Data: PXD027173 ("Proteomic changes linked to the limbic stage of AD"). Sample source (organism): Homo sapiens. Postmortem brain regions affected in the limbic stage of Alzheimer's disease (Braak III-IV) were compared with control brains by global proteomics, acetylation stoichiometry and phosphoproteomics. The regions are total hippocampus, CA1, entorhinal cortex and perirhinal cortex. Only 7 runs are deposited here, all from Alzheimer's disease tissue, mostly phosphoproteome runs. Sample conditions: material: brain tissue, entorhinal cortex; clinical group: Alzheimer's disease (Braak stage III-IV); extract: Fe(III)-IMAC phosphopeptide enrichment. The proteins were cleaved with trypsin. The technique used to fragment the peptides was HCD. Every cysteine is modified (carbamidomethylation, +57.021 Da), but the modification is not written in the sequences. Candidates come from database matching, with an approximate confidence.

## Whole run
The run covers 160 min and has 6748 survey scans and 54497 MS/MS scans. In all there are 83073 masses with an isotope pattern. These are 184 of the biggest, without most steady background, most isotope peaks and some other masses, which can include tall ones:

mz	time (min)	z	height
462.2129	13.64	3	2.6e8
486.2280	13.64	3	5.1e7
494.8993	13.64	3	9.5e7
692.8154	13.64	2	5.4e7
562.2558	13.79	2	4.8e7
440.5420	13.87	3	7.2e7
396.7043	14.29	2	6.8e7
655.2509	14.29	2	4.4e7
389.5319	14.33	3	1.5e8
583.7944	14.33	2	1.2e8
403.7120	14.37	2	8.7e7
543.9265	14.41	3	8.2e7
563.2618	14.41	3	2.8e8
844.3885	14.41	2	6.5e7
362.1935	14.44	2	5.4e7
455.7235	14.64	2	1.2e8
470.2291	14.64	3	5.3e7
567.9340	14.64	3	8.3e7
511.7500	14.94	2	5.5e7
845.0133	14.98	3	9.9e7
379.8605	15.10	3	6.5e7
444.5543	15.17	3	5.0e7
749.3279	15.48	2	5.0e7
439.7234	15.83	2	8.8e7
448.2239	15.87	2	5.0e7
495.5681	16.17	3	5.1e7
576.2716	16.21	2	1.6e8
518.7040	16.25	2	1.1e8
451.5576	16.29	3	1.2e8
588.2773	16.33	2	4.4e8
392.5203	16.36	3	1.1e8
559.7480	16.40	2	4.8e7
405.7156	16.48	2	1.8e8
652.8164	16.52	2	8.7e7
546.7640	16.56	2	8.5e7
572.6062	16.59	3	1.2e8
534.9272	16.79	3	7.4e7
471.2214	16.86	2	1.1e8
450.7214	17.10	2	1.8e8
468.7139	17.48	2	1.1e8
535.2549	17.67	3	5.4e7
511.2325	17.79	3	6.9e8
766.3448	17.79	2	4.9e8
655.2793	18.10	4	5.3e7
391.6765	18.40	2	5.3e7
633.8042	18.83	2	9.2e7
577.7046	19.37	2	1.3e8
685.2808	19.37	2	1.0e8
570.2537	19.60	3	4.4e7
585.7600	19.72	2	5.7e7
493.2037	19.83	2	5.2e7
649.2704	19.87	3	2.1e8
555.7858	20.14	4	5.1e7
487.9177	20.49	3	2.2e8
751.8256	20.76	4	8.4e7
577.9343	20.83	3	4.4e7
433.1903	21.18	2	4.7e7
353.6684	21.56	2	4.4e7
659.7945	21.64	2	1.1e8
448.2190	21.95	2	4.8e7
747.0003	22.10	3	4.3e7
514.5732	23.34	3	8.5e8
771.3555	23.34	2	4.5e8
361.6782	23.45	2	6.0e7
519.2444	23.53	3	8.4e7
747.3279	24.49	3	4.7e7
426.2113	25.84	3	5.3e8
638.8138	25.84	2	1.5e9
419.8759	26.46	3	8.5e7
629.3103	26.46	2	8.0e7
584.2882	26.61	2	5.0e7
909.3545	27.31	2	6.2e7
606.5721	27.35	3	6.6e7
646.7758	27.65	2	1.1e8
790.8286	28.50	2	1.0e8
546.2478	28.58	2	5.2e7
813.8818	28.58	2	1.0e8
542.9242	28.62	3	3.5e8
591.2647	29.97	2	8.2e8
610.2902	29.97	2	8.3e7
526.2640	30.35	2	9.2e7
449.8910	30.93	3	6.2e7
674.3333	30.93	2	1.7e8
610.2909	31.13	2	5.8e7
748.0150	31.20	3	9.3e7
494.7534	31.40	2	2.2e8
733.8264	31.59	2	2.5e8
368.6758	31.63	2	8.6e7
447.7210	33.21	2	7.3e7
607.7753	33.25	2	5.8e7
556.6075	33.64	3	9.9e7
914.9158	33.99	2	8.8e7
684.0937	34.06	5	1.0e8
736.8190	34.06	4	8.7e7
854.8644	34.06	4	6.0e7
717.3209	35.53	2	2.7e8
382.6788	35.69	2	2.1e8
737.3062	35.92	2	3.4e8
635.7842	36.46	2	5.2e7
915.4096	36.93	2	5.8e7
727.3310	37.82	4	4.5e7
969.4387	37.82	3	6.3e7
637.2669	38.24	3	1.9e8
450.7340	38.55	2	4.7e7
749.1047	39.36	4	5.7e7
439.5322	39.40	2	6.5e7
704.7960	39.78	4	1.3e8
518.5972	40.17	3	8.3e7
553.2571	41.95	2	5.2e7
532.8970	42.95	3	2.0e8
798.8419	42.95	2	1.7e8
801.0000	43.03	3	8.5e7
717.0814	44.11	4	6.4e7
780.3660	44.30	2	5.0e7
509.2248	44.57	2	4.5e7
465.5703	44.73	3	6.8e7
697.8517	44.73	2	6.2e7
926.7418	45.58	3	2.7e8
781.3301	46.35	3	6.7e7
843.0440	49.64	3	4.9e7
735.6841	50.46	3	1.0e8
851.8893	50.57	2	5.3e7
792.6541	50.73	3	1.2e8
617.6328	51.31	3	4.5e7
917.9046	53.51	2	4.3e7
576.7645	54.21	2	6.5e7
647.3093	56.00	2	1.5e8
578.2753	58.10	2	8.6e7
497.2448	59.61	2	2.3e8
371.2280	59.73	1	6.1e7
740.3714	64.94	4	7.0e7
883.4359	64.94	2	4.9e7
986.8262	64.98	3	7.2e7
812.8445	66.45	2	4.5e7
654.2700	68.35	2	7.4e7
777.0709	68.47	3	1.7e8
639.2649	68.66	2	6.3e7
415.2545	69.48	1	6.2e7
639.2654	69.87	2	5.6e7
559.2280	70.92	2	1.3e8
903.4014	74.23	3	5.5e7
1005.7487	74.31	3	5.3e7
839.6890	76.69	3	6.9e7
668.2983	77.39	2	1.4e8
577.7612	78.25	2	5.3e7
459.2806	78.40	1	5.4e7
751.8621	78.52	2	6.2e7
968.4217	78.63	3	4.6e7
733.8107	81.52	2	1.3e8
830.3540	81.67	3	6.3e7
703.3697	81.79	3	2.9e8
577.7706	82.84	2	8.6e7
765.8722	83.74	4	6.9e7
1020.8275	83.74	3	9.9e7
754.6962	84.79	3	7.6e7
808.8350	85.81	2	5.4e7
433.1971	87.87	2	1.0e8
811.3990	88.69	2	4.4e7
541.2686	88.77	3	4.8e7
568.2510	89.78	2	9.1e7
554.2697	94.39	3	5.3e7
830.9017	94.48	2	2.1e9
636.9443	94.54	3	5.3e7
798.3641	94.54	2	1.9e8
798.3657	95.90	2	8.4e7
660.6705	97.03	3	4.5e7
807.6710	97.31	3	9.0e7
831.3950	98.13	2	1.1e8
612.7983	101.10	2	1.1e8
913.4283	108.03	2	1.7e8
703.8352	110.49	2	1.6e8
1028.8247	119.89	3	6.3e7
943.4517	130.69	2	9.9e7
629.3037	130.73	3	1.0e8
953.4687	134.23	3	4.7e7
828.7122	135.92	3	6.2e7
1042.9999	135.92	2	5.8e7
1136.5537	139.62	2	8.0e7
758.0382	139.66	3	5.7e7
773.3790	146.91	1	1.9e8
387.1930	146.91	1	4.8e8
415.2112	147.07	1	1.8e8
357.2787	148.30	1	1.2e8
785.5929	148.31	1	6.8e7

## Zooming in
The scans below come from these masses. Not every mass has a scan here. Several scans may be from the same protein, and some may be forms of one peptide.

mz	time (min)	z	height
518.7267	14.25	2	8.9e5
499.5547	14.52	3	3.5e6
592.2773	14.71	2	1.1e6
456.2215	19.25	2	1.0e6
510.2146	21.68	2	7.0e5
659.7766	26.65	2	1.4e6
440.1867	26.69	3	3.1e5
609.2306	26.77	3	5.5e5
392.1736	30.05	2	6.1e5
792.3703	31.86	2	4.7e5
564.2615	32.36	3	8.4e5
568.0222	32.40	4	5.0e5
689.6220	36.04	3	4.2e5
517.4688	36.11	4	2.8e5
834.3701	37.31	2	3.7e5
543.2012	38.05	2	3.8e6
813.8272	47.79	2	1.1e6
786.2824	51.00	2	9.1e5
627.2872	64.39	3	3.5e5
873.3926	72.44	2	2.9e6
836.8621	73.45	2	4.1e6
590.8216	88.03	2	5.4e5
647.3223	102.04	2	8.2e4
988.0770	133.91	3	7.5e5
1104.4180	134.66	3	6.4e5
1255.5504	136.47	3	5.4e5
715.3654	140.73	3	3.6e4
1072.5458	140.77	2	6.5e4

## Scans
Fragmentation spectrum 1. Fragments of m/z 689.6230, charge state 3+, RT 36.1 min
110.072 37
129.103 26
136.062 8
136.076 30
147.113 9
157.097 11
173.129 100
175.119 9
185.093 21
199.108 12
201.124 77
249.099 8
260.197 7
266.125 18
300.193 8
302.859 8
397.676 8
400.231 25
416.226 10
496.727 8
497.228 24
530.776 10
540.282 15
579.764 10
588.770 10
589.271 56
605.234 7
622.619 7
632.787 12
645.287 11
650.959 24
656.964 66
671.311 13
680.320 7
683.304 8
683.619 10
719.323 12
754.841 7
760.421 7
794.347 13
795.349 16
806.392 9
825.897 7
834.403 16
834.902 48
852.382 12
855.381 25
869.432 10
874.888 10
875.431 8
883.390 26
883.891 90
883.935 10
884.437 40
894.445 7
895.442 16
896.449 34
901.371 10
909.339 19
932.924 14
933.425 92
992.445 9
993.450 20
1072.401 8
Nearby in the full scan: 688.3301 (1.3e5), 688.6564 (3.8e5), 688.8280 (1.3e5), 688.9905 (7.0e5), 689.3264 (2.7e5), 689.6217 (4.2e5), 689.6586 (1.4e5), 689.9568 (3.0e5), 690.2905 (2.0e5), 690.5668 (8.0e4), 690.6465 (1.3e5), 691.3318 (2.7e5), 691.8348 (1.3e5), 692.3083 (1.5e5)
Labelled peaks:
* 147.113 = y1 +K
* 260.197 = y2 +L
* 579.764 = y9 2+
* 901.371 = y14 2+
* 266.125 = b2 +HQ
* 909.339 = b7
* 1072.401 = b8 +Y
* 605.234 = b9 2+ +H
* 129.103 = y1-H2O
* 760.421 = y7-H3PO4
* 530.776 = y9-H3PO4 2+
* 852.382 = y14-H3PO4 2+
* 249.099 = b2-NH3
* 656.964 = precursor-H3PO4 3+
* 683.619 = precursor-H2O 3+
* 110.072 = H immonium
* 136.076 = Y immonium
Top hit: HQYSDYDYHS(ph)SSEKLK, 35% or HQYSDYDYHSS(ph)SEKLK, 30% or HQYSDYDYHSSS(ph)EKLK, 20%
Source protein: Tight junction protein 2 (TJP2, Q9UDY2)

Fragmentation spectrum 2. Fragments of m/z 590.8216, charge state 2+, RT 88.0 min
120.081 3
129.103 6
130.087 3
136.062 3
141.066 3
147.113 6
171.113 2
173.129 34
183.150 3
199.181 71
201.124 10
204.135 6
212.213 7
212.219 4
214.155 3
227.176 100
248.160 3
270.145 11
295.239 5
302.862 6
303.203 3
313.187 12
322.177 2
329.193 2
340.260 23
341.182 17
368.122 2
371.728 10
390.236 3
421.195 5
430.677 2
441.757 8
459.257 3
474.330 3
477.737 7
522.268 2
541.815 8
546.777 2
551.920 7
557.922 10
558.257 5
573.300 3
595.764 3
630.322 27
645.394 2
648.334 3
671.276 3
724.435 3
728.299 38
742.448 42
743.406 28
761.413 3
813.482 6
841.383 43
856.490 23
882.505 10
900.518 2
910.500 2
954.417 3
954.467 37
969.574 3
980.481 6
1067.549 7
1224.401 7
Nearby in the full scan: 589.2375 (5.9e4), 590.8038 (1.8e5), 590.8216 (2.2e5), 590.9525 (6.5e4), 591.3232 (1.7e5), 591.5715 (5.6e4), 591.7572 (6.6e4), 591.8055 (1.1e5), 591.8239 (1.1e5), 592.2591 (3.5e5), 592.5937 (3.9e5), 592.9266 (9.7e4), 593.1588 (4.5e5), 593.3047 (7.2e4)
Labelled peaks:
* 147.113 = y1 +K
* 204.135 = y2 +G
* 303.203 = y3 +V
* 390.236 = y4 +S
* 671.276 = y6 +NS(ph)
* 728.299 = y7 +G
* 841.383 = y8 +I
* 421.195 = y8 2+
* 954.467 = y9 +I
* 477.737 = y9 2+
* 1067.549 = y10 +L
* 227.176 = b2 +IL
* 340.260 = b3 +I
* 129.103 = y1-H2O
* 130.087 = y1-NH3
* 459.257 = y5-H3PO4
* 573.300 = y6-H3PO4
* 630.322 = y7-H3PO4
* 743.406 = y8-H3PO4
* 856.490 = y9-H3PO4
* 969.574 = y10-H3PO4
* 199.181 = a2
* 171.113 = IG internal
Top hit: ILIIGNS(ph)SVGK, 45% or LLIIGNS(ph)SVGK, 25% or LLLIGNS(ph)SVGK, 25%
Source protein: Ras-related protein Rab-3A (RAB3A, P20336) (or a close relative)

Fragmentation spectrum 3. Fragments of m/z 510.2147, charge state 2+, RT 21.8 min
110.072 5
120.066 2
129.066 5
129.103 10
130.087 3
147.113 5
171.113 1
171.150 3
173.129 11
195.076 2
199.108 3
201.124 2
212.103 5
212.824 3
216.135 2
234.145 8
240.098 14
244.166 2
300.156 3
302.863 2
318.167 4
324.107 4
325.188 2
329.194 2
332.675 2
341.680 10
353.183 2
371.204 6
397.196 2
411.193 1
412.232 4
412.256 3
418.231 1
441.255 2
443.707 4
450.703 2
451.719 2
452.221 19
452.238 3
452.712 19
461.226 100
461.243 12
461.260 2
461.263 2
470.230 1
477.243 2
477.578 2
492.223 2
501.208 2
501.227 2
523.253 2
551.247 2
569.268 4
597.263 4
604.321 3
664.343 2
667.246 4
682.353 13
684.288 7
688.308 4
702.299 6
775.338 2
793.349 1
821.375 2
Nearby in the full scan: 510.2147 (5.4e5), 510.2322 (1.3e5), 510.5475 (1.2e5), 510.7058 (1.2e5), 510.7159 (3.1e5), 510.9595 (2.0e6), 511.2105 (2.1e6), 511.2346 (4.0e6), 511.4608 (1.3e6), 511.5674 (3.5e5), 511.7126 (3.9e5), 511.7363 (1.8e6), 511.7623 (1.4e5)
Labelled peaks:
* 147.113 = y1 +K
* 234.145 = y2 +S
* 371.204 = y3 +H
* 667.246 = y5 +S(ph)E
* 240.098 = b2 +(pyro)-QQ
* 353.183 = b3 +L
* 129.103 = y1-H2O
* 130.087 = y1-NH3
* 216.135 = y2-H2O
* 569.268 = y5-H3PO4
* 682.353 = y6-H3PO4
* 341.680 = y6-H3PO4 2+
* 551.247 = b5-H3PO4
* 688.308 = b6-H3PO4
* 775.338 = b7-H3PO4
* 212.103 = a2
* 325.188 = a3
* 461.226 = precursor-H3PO4 2+
* 501.208 = precursor-H2O 2+
* 110.072 = H immonium
Top hit: (pyro)-QQLS(ph)EHSK, 99%
Source protein: Tight junction protein 2 (TJP2, Q9UDY2)

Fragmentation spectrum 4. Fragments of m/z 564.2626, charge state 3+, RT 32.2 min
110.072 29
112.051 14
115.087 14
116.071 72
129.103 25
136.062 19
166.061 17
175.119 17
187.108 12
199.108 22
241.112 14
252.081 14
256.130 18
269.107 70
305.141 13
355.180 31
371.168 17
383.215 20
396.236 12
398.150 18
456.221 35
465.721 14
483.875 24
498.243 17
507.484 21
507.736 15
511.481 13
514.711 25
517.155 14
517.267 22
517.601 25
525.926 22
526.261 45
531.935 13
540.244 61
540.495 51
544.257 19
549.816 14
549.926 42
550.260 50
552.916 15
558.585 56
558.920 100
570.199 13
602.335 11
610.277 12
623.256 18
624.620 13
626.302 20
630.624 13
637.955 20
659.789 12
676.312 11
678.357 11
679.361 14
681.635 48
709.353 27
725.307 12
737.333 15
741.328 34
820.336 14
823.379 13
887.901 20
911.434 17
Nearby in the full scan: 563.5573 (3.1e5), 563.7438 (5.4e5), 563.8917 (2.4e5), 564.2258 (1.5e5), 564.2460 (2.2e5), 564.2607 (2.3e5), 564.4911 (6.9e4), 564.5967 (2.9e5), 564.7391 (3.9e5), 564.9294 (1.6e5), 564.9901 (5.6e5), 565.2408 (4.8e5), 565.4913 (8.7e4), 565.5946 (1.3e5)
Labelled peaks:
* 175.119 = y1 +R
* 383.215 = y3 +HA
* 498.243 = y4 +D
* 626.302 = y5 +Q
* 741.328 = y6 +D
* 371.168 = y6 2+
* 911.434 = y8 +GL
* 456.221 = y8 2+
* 623.256 = b5
* 241.112 = y4-NH3 2+
* 305.141 = y5-NH3 2+
* 396.236 = b4-H3PO4
* 709.353 = b13-H3PO4 2+
* 110.072 = H immonium
Top hit: GRS(ph)LERGLDQDHAR selected as M+1, 90%
Source protein: Tight junction protein 2 (TJP2, Q9UDY2)

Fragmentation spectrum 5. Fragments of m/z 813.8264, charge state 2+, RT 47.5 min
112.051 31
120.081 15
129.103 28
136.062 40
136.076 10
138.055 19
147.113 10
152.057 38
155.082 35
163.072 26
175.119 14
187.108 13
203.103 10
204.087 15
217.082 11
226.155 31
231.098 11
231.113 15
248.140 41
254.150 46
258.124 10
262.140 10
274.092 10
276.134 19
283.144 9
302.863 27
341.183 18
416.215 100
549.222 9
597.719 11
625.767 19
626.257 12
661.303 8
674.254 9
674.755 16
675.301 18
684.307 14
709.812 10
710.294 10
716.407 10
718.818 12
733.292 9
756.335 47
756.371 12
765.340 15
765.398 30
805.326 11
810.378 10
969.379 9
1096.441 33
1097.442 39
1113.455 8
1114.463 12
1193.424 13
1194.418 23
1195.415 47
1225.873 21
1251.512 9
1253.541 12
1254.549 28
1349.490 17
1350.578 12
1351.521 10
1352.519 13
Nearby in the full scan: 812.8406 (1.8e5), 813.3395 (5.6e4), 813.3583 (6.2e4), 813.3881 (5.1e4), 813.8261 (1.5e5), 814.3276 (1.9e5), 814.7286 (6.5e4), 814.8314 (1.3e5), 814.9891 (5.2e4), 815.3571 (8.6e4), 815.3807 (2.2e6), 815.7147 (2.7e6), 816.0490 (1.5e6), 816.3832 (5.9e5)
Labelled peaks:
* 163.072 = y2 +SG
* 262.140 = y3 +V
* 416.215 = y5 +PG
* 810.378 = y8 +HEQ
* 1351.521 = y13
* 276.134 = b2 +QF
* 1253.541 = y13-H3PO4
* 258.124 = b2-H2O
* 1113.455 = b10-H3PO4
* 1193.424 = b10-H2O
* 1194.418 = b10-NH3
* 674.254 = b12-H2O 2+
* 248.140 = a2
* 254.150 = PGV internal
* 341.183 = PGVS internal
* 120.081 = F immonium
* 1352.519 = y13 isotope
Top hit: QFSTAS(ph)DHEQPGVSG, 40% or QFST(ph)ASDHEQPGVSG, 25% or QFS(ph)TASDHEQPGVSG, 20%
Source protein: TBC1 domain family member 9B (TBC1D9B, Q66K14)

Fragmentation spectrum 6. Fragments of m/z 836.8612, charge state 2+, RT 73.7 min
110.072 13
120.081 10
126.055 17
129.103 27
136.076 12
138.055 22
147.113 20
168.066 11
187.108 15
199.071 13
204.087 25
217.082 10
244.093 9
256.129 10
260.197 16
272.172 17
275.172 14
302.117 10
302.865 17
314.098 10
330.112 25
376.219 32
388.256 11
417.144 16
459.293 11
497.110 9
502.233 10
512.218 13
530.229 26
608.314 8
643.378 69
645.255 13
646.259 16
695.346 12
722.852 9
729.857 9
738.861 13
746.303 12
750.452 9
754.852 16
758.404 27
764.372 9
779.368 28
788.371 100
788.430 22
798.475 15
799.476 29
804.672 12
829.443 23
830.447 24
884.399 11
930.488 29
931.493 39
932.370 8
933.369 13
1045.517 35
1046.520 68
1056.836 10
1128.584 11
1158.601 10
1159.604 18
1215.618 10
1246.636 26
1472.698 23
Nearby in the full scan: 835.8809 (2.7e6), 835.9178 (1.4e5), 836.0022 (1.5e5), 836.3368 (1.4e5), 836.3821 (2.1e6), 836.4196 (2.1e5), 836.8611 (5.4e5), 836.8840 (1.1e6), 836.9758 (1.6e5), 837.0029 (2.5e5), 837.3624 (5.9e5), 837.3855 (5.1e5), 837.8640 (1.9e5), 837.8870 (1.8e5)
Labelled peaks:
* 147.113 = y1 +K
* 275.172 = y3 +GA
* 376.219 = y4 +T
* 643.378 = y7 +PAV
* 758.404 = y8 +D
* 829.443 = y9 +A
* 930.488 = y10 +T
* 1045.517 = y11 +D
* 1158.601 = y12 +L
* 129.103 = y1-H2O
* 330.112 = b3-H3PO4
* 417.144 = b4-H3PO4
* 497.110 = b4-H2O
* 530.229 = b5-H3PO4
* 645.255 = b6-H3PO4
* 746.303 = b7-H3PO4
* 932.370 = b9-H3PO4
* 830.447 = y9 isotope
Top hit: MS(ph)ESLDTADPAVTGAK, 70% or MSES(ph)LDTADPAVTGAK, 30%
Source protein: Ras-related protein Rab-3A (RAB3A, P20336)

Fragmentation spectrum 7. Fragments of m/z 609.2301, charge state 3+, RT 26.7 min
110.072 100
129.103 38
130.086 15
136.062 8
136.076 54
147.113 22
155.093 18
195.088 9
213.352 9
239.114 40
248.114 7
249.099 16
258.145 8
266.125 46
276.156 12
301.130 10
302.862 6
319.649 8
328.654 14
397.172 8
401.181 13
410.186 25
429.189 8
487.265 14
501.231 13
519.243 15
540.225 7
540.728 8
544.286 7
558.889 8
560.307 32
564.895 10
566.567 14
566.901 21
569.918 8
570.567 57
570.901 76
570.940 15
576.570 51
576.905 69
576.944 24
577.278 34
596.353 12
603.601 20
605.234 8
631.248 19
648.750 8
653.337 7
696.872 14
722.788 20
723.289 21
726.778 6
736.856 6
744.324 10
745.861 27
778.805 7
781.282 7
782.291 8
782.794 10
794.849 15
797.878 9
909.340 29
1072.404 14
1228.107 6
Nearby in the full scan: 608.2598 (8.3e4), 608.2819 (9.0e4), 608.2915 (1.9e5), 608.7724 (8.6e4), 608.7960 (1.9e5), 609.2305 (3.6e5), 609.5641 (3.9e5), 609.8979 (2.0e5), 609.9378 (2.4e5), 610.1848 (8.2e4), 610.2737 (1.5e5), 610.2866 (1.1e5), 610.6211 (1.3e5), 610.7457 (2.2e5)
Labelled peaks:
* 147.113 = y1 +K
* 276.156 = y2 +E
* 266.125 = b2 +HQ
* 429.189 = b3 +Y
* 631.248 = b5 +SD
* 909.340 = b7 +YD
* 1072.404 = b8 +Y
* 605.234 = b9 2+ +H
* 648.750 = b10 2+ +S
* 129.103 = y1-H2O
* 130.086 = y1-NH3
* 258.145 = y2-H2O
* 519.243 = y5-H3PO4
* 328.654 = y6-H3PO4 2+
* 410.186 = y7-H3PO4 2+
* 248.114 = b2-H2O
* 249.099 = b2-NH3
* 726.778 = b12-H3PO4 2+
* 576.570 = precursor-H3PO4 3+
* 110.072 = H immonium
* 136.076 = Y immonium
* 576.905 = precursor-H3PO4 3+ isotope
Top hit: HQYSDYDYHSSS(ph)EK, 45% or HQYSDYDYHSS(ph)SEK, 30% or HQYSDYDYHS(ph)SSEK, 25%
Source protein: Tight junction protein 2 (TJP2, Q9UDY2)

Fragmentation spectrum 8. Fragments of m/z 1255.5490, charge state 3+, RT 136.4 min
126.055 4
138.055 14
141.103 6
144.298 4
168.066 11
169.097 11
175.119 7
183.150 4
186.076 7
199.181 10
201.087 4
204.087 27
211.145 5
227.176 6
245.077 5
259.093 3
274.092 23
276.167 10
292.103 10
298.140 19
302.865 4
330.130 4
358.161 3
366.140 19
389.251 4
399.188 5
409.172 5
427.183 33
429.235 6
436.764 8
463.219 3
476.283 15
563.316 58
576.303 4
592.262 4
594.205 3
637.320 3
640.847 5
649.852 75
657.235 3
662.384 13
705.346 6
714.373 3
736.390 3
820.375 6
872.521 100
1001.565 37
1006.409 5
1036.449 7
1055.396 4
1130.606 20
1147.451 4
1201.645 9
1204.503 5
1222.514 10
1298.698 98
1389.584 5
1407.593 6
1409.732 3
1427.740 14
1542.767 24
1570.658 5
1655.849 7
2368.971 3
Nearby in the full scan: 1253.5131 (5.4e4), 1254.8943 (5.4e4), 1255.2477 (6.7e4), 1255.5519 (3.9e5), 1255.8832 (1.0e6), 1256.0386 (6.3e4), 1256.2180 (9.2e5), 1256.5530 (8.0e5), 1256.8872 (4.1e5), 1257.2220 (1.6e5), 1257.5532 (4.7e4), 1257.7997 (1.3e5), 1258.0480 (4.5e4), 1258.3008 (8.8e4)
Labelled peaks:
* 175.119 = y1 +R
* 276.167 = y2 +T
* 389.251 = y3 +I
* 476.283 = y4 +S
* 563.316 = y5 +S
* 662.384 = y6 +V
* 872.521 = y8 +PL
* 436.764 = y8 2+
* 1001.565 = y9 +E
* 1130.606 = y10 +E
* 1201.645 = y11 +A
* 1298.698 = y12 +P
* 649.852 = y12 2+
* 1427.740 = y13 +E
* 714.373 = y13 2+
* 1542.767 = y14 +D
* 1655.849 = y15 +L
* 227.176 = b2 +LI
* 429.235 = b4 +SD
* 576.303 = b5 +F
* 705.346 = b6 +E
* 820.375 = b7 +D
* 1036.449 = b9 +TD
* 1222.514 = b11 +GE
* 1407.593 = b14 +GGA
* 1570.658 = b15 +Y
* 640.847 = y12-H2O 2+
* 1409.732 = y13-H2O
* 1204.503 = b11-H2O
* 1389.584 = b14-H2O
* 2368.971 = b22-H3PO4
* 199.181 = a2
* 141.103 = PA-CO internal
* 169.097 = PA internal
* 183.150 = PL-CO internal
* 201.087 = AE internal
* 211.145 = PL internal
* 245.077 = ED internal
* 259.093 = EE internal
* 298.140 = EPA internal
* 330.130 = AEE internal
* 358.161 = ELD internal
* 427.183 = EPAE internal
* 463.219 = ISDF internal
* 637.320 = PAEEPL internal
Top hit: LISDFEDTDGEGGAYT(ph)DNELDEPAEEPLVSSITR, 98%
Source protein: Tight junction protein 2 (TJP2, Q9UDY2)

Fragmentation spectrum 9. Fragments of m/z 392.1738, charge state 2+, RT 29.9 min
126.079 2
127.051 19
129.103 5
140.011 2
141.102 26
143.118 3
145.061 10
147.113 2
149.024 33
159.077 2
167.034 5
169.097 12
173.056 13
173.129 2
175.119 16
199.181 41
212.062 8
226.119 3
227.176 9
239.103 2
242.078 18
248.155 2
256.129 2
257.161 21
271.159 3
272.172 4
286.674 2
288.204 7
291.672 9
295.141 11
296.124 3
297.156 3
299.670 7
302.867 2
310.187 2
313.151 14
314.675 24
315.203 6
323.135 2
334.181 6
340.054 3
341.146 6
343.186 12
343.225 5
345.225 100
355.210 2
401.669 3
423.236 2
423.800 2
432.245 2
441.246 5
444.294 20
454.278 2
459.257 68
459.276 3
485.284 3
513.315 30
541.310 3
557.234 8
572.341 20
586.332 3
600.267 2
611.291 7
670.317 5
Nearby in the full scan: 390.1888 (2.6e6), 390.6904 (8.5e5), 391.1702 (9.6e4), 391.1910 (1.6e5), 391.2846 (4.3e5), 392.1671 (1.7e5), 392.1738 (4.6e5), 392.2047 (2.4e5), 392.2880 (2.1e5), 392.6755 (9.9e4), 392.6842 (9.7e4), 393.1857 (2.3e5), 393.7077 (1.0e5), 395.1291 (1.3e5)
Labelled peaks:
* 175.119 = y1 +R
* 288.204 = y2 +L
* 345.225 = y3 +G
* 444.294 = y4 +V
* 611.291 = y5 +S(ph)
* 173.056 = b2 +GD
* 340.054 = b3 +S(ph)
* 513.315 = y5-H3PO4
* 257.161 = y5-H3PO4 2+
* 314.675 = y6-H3PO4 2+
* 242.078 = b3-H3PO4
* 341.146 = b4-H3PO4
* 145.061 = a2
* 343.186 = precursor-H3PO4 2+
Top hit: GDS(ph)VGLR, 99%
Source protein: Tight junction protein 2 (TJP2, Q9UDY2) (or a close relative)

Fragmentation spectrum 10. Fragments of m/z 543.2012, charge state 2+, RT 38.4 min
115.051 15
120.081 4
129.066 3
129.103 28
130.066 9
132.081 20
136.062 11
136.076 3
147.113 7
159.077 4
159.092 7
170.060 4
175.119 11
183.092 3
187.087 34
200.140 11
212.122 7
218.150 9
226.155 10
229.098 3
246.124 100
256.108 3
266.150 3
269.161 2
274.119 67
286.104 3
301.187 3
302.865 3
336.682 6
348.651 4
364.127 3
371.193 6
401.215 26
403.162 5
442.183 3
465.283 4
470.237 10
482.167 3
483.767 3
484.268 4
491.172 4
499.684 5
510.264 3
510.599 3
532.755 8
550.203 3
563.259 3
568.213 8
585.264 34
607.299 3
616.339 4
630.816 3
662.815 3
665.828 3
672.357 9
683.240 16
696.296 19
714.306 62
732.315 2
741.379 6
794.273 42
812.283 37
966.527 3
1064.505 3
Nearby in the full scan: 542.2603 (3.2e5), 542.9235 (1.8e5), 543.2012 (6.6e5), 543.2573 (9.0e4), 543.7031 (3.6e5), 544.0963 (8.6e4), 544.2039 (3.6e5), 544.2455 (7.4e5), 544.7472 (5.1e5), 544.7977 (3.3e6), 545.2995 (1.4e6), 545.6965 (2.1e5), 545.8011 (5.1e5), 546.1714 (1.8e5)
Labelled peaks:
* 175.119 = y1 +R
* 401.215 = y3 +PE
* 568.213 = y4 +S(ph)
* 683.240 = y5 +D
* 812.283 = y6 +E
* 499.684 = y7 2+ +W
* 274.119 = b2 +SW
* 403.162 = b3 +E
* 470.237 = y4-H3PO4
* 550.203 = y4-H2O
* 585.264 = y5-H3PO4
* 714.306 = y6-H3PO4
* 794.273 = y6-H2O
* 491.172 = y7-NH3 2+
* 256.108 = b2-H2O
* 246.124 = a2
* 159.092 = W immonium
Top hit: SWEDS(ph)PER, 99%
Source protein: Tight junction protein 2 (TJP2, Q9UDY2)

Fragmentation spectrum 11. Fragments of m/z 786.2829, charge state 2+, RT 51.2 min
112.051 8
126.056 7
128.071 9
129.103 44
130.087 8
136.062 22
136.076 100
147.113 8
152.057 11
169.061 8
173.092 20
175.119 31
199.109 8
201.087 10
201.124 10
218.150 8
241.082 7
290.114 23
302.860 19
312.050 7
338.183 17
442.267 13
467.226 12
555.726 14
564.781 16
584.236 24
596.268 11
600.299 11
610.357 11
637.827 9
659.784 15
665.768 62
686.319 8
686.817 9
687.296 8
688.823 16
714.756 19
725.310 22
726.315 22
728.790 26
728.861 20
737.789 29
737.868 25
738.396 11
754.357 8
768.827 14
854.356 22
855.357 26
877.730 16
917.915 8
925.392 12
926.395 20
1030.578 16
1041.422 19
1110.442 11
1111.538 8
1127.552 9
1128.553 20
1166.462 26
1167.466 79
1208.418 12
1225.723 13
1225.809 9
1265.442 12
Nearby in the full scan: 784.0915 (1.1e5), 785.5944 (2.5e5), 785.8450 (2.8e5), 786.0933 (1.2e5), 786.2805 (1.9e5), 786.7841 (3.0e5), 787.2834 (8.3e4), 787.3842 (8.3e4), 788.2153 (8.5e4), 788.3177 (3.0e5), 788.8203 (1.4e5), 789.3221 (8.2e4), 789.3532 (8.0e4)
Labelled peaks:
* 175.119 = y1 +R
* 338.183 = y2 +Y
* 467.226 = y3 +E
* 596.268 = y4 +E
* 725.310 = y5 +E
* 854.356 = y6 +E
* 925.392 = y7 +A
* 1166.462 = y10-H3PO4
* 290.114 = b3-H2O
* 136.076 = Y immonium
Top hit: GSYGS(ph)DAEEEEYR, 95%
Source protein: Tight junction protein 2 (TJP2, Q9UDY2)

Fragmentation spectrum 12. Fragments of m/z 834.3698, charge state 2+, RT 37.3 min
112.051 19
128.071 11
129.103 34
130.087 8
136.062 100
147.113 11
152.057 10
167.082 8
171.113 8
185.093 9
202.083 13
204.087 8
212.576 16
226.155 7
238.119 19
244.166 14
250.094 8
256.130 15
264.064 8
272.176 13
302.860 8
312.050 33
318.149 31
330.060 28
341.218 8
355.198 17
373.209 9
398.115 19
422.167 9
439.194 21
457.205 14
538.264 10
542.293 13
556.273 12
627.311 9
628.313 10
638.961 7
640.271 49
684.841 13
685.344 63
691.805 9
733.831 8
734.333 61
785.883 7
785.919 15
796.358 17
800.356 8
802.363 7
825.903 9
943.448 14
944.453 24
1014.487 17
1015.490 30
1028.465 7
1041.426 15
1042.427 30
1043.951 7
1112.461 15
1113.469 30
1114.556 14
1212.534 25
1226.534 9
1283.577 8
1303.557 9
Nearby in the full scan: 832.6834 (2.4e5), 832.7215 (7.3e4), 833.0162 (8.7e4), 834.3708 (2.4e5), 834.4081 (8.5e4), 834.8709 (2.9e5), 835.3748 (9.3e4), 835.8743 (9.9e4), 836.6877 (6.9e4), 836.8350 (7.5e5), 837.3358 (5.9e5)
Labelled peaks:
* 147.113 = y1 +K
* 640.271 = y6
* 1041.426 = y10
* 1112.461 = y11 +A
* 733.831 = y15 2+
* 202.083 = b2 +SN
* 457.205 = b5 +PSA
* 556.273 = b6 +V
* 627.311 = b7 +A
* 1028.465 = b11
* 129.103 = y1-H2O
* 130.087 = y1-NH3
* 542.293 = y6-H3PO4
* 943.448 = y10-H3PO4
* 1014.487 = y11-H3PO4
* 684.841 = y15-H3PO4 2+
* 439.194 = b5-H2O
* 538.264 = b6-H2O
* 238.119 = PSA-H2O internal
* 256.130 = PSA internal
* 355.198 = PSAV internal
Top hit: SNPSAVAGNETPGAS(ph)TK, 65% or SNPSAVAGNETPGAST(ph)K, 25%
Source protein: Tight junction protein 2 (TJP2, Q9UDY2)

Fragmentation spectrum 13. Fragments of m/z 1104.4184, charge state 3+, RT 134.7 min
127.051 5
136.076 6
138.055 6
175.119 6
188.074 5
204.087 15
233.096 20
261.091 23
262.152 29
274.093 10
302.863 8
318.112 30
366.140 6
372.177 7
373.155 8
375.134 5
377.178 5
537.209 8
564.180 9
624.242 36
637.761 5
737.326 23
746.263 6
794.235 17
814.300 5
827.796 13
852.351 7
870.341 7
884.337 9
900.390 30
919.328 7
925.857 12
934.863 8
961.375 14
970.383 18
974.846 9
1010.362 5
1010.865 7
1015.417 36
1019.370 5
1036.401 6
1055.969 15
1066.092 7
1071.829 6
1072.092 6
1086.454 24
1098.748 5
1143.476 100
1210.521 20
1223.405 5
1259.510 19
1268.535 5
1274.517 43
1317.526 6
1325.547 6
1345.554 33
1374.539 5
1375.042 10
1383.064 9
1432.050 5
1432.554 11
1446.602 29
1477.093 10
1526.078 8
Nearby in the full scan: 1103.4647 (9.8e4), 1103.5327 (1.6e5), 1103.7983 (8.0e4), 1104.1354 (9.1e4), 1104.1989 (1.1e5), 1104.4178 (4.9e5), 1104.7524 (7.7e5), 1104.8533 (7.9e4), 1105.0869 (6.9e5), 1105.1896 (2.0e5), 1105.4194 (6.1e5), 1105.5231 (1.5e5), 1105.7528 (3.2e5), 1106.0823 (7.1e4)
Labelled peaks:
* 175.119 = y1 +R
* 262.152 = y2 +S
* 377.178 = y3 +D
* 537.209 = y4 +C
* 624.242 = y5 +S
* 737.326 = y6 +L
* 900.390 = y7 +Y
* 1015.417 = y8 +D
* 1086.454 = y9 +A
* 1143.476 = y10 +G
* 1274.517 = y11 +M
* 637.761 = y11 2+
* 1345.554 = y12 +A
* 1446.602 = y13 +T
* 1259.510 = y21 2+
* 1374.539 = y23 2+ +DD
* 1432.050 = y24 2+ +D
* 1526.078 = y26 2+ +GM
* 261.091 = b2 +ME
* 318.112 = b3 +G
* 564.180 = b5 +MD
* 794.235 = b7 +DD
* 1019.370 = b17 2+
* 1210.521 = y21-H3PO4 2+
* 1325.547 = y23-H3PO4 2+
* 1383.064 = y24-H3PO4 2+
* 1477.093 = y26-H3PO4 2+
* 746.263 = b13-H3PO4 2+
* 827.796 = b14-H3PO4 2+
* 884.337 = b15-H3PO4 2+
* 934.863 = b16-H3PO4 2+
* 974.846 = b16-H2O 2+
* 970.383 = b17-H3PO4 2+
* 1010.362 = b17-H2O 2+
* 1010.865 = b17-NH3 2+
* 233.096 = a2
* 1098.748 = precursor-NH3 3+
* 375.134 = MGAD internal
* 136.076 = Y immonium
* 1375.042 = y23 2+ isotope
* 1432.554 = y24 2+ isotope
Top hit: MEGMDDDPEDRMS(ph)YLTAMGADYLSCDSR, 99%
Source protein: Tight junction protein 2 (TJP2, Q9UDY2)

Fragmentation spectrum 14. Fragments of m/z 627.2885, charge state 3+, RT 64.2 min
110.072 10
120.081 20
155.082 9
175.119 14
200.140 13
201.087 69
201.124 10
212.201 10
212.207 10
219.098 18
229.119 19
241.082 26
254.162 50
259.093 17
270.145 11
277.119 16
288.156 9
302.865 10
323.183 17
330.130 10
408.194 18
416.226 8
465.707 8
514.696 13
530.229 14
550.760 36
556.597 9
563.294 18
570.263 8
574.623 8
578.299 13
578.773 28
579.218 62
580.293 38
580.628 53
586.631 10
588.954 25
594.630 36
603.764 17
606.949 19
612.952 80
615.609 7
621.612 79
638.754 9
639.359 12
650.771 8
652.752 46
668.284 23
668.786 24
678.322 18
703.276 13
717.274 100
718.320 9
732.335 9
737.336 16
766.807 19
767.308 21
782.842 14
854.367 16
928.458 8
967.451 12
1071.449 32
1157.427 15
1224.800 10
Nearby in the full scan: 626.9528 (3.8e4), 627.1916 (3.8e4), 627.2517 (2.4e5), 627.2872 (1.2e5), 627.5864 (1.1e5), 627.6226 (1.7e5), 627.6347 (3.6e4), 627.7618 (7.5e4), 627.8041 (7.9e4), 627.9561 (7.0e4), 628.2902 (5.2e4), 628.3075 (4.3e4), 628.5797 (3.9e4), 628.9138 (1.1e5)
Labelled peaks:
* 175.119 = y1 +R
* 416.226 = y4 +GPS
* 563.294 = y5 +F
* 678.322 = y6 +D
* 408.194 = y7 2+ +H
* 465.707 = y8 2+ +D
* 550.760 = y10 2+ +GL
* 110.072 = H immonium
* 120.081 = F immonium
Top hit: GRS(ph)LERGLDHDFGPSR selected as M+1, 80%
Source protein: Tight junction protein 2 (TJP2, Q9UDY2), if the peptide is right

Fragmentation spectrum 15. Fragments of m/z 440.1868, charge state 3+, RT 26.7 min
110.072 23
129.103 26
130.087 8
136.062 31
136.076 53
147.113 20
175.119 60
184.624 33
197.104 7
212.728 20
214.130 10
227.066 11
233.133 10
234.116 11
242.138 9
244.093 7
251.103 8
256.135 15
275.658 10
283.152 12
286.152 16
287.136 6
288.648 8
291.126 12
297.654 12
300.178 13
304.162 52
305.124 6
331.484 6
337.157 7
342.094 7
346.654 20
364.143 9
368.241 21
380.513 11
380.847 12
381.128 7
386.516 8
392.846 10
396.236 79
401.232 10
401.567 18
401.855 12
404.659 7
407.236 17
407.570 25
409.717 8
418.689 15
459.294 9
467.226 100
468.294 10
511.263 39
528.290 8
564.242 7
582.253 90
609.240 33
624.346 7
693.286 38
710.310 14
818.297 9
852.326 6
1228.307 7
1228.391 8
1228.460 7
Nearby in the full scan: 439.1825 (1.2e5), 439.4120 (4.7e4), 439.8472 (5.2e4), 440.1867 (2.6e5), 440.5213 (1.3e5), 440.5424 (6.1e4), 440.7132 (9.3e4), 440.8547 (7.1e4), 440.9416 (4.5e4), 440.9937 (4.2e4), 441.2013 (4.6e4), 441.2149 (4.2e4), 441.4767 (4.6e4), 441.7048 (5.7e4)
Labelled peaks:
* 175.119 = y1 +R
* 304.162 = y2 +E
* 467.226 = y3 +Y
* 234.116 = y3 2+
* 582.253 = y4 +D
* 710.310 = y5 +Q
* 214.130 = b2 +GR
* 381.128 = b3 +S(ph)
* 609.240 = b5 +ID
* 305.124 = b5 2+
* 852.326 = b7 +QD
* 286.152 = y2-H2O
* 287.136 = y2-NH3
* 564.242 = y4-H2O
* 693.286 = y5-NH3
* 346.654 = y5-H2O 2+
* 404.659 = y6-NH3 2+
* 197.104 = b2-NH3
* 283.152 = b3-H3PO4
* 396.236 = b4-H3PO4
* 511.263 = b5-H3PO4
* 256.135 = b5-H3PO4 2+
* 244.093 = DQ internal
* 136.076 = Y immonium
Top hit: GRS(ph)IDQDYER, 99%
Source protein: Tight junction protein 2 (TJP2, Q9UDY2)

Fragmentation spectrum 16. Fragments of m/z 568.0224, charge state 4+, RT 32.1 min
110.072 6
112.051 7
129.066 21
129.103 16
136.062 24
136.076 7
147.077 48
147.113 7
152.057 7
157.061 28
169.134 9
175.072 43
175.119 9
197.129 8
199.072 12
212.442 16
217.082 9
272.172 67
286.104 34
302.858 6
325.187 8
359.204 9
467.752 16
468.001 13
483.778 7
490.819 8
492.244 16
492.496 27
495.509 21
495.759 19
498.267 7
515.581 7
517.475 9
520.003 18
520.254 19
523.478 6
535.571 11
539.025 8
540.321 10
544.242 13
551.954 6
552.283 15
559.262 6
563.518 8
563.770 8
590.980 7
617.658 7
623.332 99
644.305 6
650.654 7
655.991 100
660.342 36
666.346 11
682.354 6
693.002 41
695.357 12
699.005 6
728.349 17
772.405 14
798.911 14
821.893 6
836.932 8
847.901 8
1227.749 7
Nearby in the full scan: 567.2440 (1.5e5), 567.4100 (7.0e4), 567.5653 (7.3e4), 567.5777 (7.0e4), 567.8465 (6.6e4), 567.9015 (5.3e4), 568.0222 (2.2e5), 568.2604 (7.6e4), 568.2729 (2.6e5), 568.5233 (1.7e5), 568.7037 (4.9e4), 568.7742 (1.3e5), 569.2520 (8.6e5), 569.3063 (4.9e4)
Labelled peaks:
* 175.119 = y1 +R
* 272.172 = y2 +P
* 498.267 = y4 +PE
* 682.354 = y6 +PS
* 483.778 = y8 2+ +RK
* 540.321 = y9 2+ +I
* 655.991 = y16 3+
* 492.244 = y16 4+
* 699.005 = y17 3+ +E
* 175.072 = b2 +SS
* 772.405 = y13-H3PO4 2+
* 157.061 = b2-H2O
* 286.104 = b3-H2O
* 147.077 = a2
* 563.518 = precursor-H2O 4+
* 563.770 = precursor-NH3 4+
* 325.187 = PVQ internal
* 110.072 = H immonium
* 492.496 = y16 4+ isotope
Top hit: SSEPVQHEES(ph)IRKPSPEPR, 90%
Source protein: Tight junction protein 2 (TJP2, Q9UDY2)

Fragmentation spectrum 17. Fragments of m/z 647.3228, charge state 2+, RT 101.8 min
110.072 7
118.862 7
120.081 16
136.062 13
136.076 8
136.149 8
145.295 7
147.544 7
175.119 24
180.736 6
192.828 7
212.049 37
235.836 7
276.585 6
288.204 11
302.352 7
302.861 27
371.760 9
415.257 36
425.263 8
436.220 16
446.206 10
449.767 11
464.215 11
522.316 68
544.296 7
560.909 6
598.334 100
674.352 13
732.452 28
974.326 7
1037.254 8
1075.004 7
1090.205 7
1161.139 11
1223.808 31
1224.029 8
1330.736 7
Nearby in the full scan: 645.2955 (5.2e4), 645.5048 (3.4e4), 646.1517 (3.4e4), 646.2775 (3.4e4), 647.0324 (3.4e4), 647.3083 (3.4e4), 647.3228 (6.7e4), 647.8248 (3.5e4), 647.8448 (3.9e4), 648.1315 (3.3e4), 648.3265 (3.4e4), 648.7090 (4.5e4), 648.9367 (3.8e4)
Labelled peaks:
* 175.119 = y1 +R
* 288.204 = y2 +L
* 425.263 = y3 +H
* 522.316 = y4 +P
* 732.452 = y6 +PI
* 415.257 = y7 2+ +P
* 449.767 = y8-H3PO4 2+
* 464.215 = b5-H3PO4
* 674.352 = b7-H3PO4
* 598.334 = precursor-H3PO4 2+
* 110.072 = H immonium
Top hit: (pyro)-QSVS(ph)PPIPHLR, 99%
Source protein: TBC1 domain family member 9B (TBC1D9B, Q66K14)

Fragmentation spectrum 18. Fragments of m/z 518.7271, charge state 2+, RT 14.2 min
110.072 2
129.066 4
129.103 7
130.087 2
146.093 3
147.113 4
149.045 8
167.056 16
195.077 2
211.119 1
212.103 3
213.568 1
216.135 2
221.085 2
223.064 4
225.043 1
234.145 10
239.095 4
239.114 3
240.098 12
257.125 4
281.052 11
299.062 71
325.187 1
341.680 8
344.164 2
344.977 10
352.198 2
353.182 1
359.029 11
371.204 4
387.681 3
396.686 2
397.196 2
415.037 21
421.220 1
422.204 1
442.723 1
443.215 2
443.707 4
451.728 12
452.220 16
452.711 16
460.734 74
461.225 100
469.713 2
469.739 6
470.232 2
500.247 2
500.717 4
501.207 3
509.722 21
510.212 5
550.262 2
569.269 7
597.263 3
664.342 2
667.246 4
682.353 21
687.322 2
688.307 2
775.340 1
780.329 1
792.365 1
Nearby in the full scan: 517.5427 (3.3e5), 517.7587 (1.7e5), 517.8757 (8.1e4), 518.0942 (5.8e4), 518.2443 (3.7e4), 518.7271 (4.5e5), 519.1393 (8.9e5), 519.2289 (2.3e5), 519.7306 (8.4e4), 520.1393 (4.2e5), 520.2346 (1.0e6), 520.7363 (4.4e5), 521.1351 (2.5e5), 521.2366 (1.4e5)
Relative to scan 3, this peptide measures about 17.02 Da heavier. The peaks in common include scan 3's y1, y2, y3 and y5. Shifted by that mass: scan 3's b2 to 257.125.
Labelled peaks:
* 147.113 = y1 +K
* 234.145 = y2 +S
* 371.204 = y3 +H
* 500.247 = y4 +E
* 667.246 = y5 +S(ph)
* 780.329 = y6 +L
* 257.125 = b2 +QQ
* 129.103 = y1-H2O
* 130.087 = y1-NH3
* 216.135 = y2-H2O
* 569.269 = y5-H3PO4
* 682.353 = y6-H3PO4
* 341.680 = y6-H3PO4 2+
* 239.114 = b2-H2O
* 240.098 = b2-NH3
* 352.198 = b3-H2O
* 353.182 = b3-NH3
* 792.365 = b7-H3PO4
* 396.686 = b7-H3PO4 2+
* 469.739 = precursor-H3PO4 2+
* 509.722 = precursor-H2O 2+
* 510.212 = precursor-NH3 2+
* 110.072 = H immonium
Top hit: QQLS(ph)EHSK, 99%
Source protein: Tight junction protein 2 (TJP2, Q9UDY2)

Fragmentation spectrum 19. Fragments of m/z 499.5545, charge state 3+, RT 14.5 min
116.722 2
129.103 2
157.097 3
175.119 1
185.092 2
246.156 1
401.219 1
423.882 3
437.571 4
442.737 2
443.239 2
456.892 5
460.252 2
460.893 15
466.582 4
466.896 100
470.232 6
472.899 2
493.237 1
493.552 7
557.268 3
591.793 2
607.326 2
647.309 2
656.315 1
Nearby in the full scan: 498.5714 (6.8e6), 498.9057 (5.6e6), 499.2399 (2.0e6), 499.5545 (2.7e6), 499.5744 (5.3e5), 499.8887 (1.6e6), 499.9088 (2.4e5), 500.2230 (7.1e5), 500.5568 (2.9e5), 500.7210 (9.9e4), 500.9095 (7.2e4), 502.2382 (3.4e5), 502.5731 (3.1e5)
Labelled peaks:
* 175.119 = y1 +R
* 460.252 = y4 +TPS
* 470.232 = b4
* 557.268 = y5-H2O
* 466.896 = precursor-H3PO4 3+
* 493.552 = precursor-H2O 3+
* 157.097 = PS-CO internal
* 185.092 = PS internal
Top hit: ERPSS(ph)REDTPSR, 55% or ERPS(ph)SREDTPSR, 30%
Source protein: Tight junction protein 2 (TJP2, Q9UDY2)

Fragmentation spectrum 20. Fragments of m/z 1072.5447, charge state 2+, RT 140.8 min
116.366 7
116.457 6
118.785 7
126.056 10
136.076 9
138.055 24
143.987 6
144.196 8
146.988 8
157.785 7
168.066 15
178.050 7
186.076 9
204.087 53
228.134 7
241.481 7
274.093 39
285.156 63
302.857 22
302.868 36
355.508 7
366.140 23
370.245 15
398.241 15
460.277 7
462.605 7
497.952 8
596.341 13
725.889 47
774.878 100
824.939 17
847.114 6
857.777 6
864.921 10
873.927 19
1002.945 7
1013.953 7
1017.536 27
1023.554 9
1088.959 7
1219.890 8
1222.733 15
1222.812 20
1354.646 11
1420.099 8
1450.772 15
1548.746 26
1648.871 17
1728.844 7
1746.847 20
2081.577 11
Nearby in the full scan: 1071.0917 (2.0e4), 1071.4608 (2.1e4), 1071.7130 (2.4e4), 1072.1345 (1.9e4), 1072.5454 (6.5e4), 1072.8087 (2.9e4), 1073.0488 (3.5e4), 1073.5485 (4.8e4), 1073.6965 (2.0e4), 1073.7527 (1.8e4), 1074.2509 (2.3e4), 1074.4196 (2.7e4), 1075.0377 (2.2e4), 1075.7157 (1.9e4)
Labelled peaks:
* 1017.536 = y9
* 1354.646 = y12 +GLS(ph)
* 1548.746 = y14 +PP
* 774.878 = y14 2+
* 1746.847 = y16 +PT
* 873.927 = y16 2+
* 285.156 = b3 +GIN
* 398.241 = b4 +L
* 596.341 = b6 +PT
* 1450.772 = y14-H3PO4
* 725.889 = y14-H3PO4 2+
* 1648.871 = y16-H3PO4
* 1728.844 = y16-H2O
* 824.939 = y16-H3PO4 2+
* 864.921 = y16-H2O 2+
* 370.245 = a4
* 1023.554 = precursor-H3PO4 2+
* 228.134 = IN internal
Top hit: GINLPTPPGLS(ph)PGDLDVFVR, 90%
Source protein: Coiled-coil and C2 domain-containing protein 1A (CC2D1A, Q6P1N0)

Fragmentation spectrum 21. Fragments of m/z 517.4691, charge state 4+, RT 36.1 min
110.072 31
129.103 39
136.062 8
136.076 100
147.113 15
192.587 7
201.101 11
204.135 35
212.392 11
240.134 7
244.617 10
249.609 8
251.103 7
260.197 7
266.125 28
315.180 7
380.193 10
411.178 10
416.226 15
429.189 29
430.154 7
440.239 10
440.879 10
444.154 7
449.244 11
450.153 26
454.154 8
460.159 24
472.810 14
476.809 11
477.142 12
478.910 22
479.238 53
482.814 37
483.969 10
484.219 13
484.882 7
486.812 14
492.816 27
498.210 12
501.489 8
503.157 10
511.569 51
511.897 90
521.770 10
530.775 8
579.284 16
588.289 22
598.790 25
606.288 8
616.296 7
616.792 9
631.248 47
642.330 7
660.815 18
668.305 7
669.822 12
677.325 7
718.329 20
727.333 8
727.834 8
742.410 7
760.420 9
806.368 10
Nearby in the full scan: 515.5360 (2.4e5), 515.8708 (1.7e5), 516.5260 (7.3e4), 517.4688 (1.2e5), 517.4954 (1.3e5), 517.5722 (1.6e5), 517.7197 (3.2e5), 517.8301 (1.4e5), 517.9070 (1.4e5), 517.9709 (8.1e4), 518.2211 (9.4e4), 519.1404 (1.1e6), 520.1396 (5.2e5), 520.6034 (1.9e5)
Labelled peaks:
* 147.113 = y1 +K
* 260.197 = y2 +L
* 266.125 = b2 +HQ
* 429.189 = b3 +Y
* 631.248 = b5 +SD
* 129.103 = y1-H2O
* 760.420 = y7-H3PO4
* 449.244 = y8-H3PO4 2+
* 530.775 = y9-H3PO4 2+
* 588.289 = y10-H3PO4 2+
* 669.822 = y11-H3PO4 2+
* 727.333 = y12-H3PO4 2+
* 411.178 = b3-H2O
* 498.210 = b4-H2O
* 249.609 = b4-H2O 2+
* 110.072 = H immonium
* 136.076 = Y immonium
* 727.834 = y12-H3PO4 2+ isotope
Top hit: HQYSDYDYHS(ph)SSEKLK, 45% or HQYSDYDYHSS(ph)SEKLK, 30% or HQYSDYDYHSSS(ph)EKLK, 25%
Source protein: Tight junction protein 2 (TJP2, Q9UDY2)

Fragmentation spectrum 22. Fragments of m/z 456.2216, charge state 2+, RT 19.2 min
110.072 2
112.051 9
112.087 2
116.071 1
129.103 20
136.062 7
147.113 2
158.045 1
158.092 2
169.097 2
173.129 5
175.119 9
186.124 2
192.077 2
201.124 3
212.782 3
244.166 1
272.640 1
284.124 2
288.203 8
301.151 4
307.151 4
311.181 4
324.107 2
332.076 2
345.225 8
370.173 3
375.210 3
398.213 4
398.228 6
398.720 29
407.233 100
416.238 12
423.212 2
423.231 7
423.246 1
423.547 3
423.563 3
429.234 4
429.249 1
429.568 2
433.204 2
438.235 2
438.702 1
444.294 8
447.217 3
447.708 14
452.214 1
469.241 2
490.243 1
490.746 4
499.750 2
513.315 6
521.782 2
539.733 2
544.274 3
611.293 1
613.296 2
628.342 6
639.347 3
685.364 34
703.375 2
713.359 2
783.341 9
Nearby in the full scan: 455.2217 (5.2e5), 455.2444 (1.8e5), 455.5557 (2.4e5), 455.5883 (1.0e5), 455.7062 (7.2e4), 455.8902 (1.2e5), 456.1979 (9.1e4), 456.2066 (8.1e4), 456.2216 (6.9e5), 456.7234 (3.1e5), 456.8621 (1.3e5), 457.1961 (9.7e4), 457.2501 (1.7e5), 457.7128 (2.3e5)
Compared with scan 9, this peptide measures about 128.10 Da heavier. The peaks in common include that scan's y1, y2, y3, y4 and y5. Shifted by that mass: that scan's b2 to 301.151 (b3 here).
Labelled peaks:
* 175.119 = y1 +R
* 288.203 = y2 +L
* 345.225 = y3 +G
* 444.294 = y4 +V
* 611.293 = y5 +S(ph)
* 783.341 = y7 +GD
* 186.124 = b2 +KG
* 301.151 = b3 +D
* 158.092 = y1-NH3
* 513.315 = y5-H3PO4
* 628.342 = y6-H3PO4
* 685.364 = y7-H3PO4
* 169.097 = b2-NH3
* 284.124 = b3-NH3
* 370.173 = b4-H3PO4
* 469.241 = b5-H3PO4
* 639.347 = b7-H3PO4
* 407.233 = precursor-H3PO4 2+
* 447.217 = precursor-H2O 2+
* 447.708 = precursor-NH3 2+
* 112.087 = R-NH3 immonium
Top hit: KGDS(ph)VGLR, 99%
Source protein: Tight junction protein 2 (TJP2, Q9UDY2) (or a close relative)

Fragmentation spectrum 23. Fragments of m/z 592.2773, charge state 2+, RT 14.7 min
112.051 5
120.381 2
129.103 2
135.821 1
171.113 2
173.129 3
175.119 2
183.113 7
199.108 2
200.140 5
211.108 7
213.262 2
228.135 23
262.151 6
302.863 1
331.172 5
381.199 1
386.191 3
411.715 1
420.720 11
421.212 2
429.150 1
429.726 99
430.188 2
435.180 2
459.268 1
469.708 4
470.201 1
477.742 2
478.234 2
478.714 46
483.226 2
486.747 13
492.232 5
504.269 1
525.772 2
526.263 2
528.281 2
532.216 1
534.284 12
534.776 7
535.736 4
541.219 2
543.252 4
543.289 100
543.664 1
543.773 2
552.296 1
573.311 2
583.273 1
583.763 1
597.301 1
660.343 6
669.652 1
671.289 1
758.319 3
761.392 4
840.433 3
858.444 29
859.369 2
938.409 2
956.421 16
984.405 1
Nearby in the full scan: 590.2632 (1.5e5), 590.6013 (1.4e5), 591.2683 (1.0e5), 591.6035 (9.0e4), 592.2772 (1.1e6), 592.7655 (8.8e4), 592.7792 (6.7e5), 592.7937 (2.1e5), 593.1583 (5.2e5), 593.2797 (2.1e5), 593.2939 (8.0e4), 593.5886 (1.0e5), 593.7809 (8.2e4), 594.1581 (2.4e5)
Labelled peaks:
* 175.119 = y1 +R
* 262.151 = y2 +S
* 429.150 = y3 +S(ph)
* 671.289 = y5 +NK
* 758.319 = y6 +S
* 859.369 = y7 +T
* 430.188 = y7 2+
* 956.421 = y8 +P
* 478.714 = y8 2+
* 535.736 = y9 2+ +N
* 228.135 = b2 +LN
* 331.172 = y3-H3PO4
* 459.268 = y4-H3PO4
* 573.311 = y5-H3PO4
* 660.343 = y6-H3PO4
* 761.392 = y7-H3PO4
* 381.199 = y7-H3PO4 2+
* 858.444 = y8-H3PO4
* 938.409 = y8-H2O
* 429.726 = y8-H3PO4 2+
* 469.708 = y8-H2O 2+
* 470.201 = y8-NH3 2+
* 486.747 = y9-H3PO4 2+
* 211.108 = b2-NH3
* 200.140 = a2
* 543.289 = precursor-H3PO4 2+
* 583.273 = precursor-H2O 2+
* 583.763 = precursor-NH3 2+
* 171.113 = PT-CO internal
* 199.108 = PT internal
* 528.281 = PTSNK internal
Top hit: LNPTSNKS(ph)SR, 95%
Source protein: Tight junction protein 2 (TJP2, Q9UDY2)

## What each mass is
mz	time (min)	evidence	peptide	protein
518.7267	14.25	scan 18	QQLS(ph)EHSK	TJP2
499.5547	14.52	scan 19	ERPSS(ph)REDTPSR (site uncertain)	TJP2
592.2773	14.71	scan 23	LNPTSNKS(ph)SR	TJP2
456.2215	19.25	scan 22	KGDS(ph)VGLR	TJP2 (or a close relative)
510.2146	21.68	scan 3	(pyro)-QQLS(ph)EHSK	TJP2
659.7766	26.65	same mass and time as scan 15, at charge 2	GRS(ph)IDQDYER	TJP2
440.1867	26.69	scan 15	GRS(ph)IDQDYER	TJP2
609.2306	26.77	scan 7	HQYSDYDYHSSS(ph)EK (site uncertain)	TJP2
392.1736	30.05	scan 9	GDS(ph)VGLR	TJP2 (or a close relative)
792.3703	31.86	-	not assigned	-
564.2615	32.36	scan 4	GRS(ph)LERGLDQDHAR selected as M+1	TJP2
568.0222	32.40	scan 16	SSEPVQHEES(ph)IRKPSPEPR	TJP2
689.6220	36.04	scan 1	HQYSDYDYHS(ph)SSEKLK (site uncertain)	TJP2
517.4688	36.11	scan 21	HQYSDYDYHS(ph)SSEKLK (site uncertain)	TJP2
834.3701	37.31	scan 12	SNPSAVAGNETPGAS(ph)TK (site uncertain)	TJP2
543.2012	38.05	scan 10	SWEDS(ph)PER	TJP2
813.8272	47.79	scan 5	QFSTAS(ph)DHEQPGVSG (site uncertain)	TBC1D9B
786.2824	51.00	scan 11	GSYGS(ph)DAEEEEYR	TJP2
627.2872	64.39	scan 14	GRS(ph)LERGLDHDFGPSR selected as M+1 (uncertain)	TJP2, if the peptide is right
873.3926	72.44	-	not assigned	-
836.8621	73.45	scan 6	MS(ph)ESLDTADPAVTGAK (site uncertain)	RAB3A
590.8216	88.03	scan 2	ILIIGNS(ph)SVGK (I or L uncertain)	RAB3A (or a close relative)
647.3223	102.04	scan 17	(pyro)-QSVS(ph)PPIPHLR	TBC1D9B
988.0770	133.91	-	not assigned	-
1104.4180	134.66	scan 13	MEGMDDDPEDRMS(ph)YLTAMGADYLSCDSR	TJP2
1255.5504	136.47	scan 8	LISDFEDTDGEGGAYT(ph)DNELDEPAEEPLVSSITR	TJP2
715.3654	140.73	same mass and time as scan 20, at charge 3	GINLPTPPGLS(ph)PGDLDVFVR	CC2D1A
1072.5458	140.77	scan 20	GINLPTPPGLS(ph)PGDLDVFVR	CC2D1A

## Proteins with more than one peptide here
- Scans 1, 3, 4, 7, 8, 9, 10, 11, 12, 13, 15, 16, 18, 19, 21, 22 and 23: 15 peptides of Tight junction protein 2 (TJP2, Q9UDY2). These scans cover residues 170-177, 198-211, 242-251, 421-448, 517-524, 828-837, 890-970, 1017-1033 and 1155-1175 of its 1190 residues. 2 of the peptides could also come from a close relative. Scan 14 may belong here too.
- Scans 2 and 6: 2 peptides of Ras-related protein Rab-3A (RAB3A, P20336). These scans cover residues 25-35 and 187-202 of its 220 residues. 1 of the peptides could also come from a close relative.
- Scans 5 and 17: 2 peptides of TBC1 domain family member 9B (TBC1D9B, Q66K14). These scans cover residues 738-748 and 1236-1250 of its 1250 residues.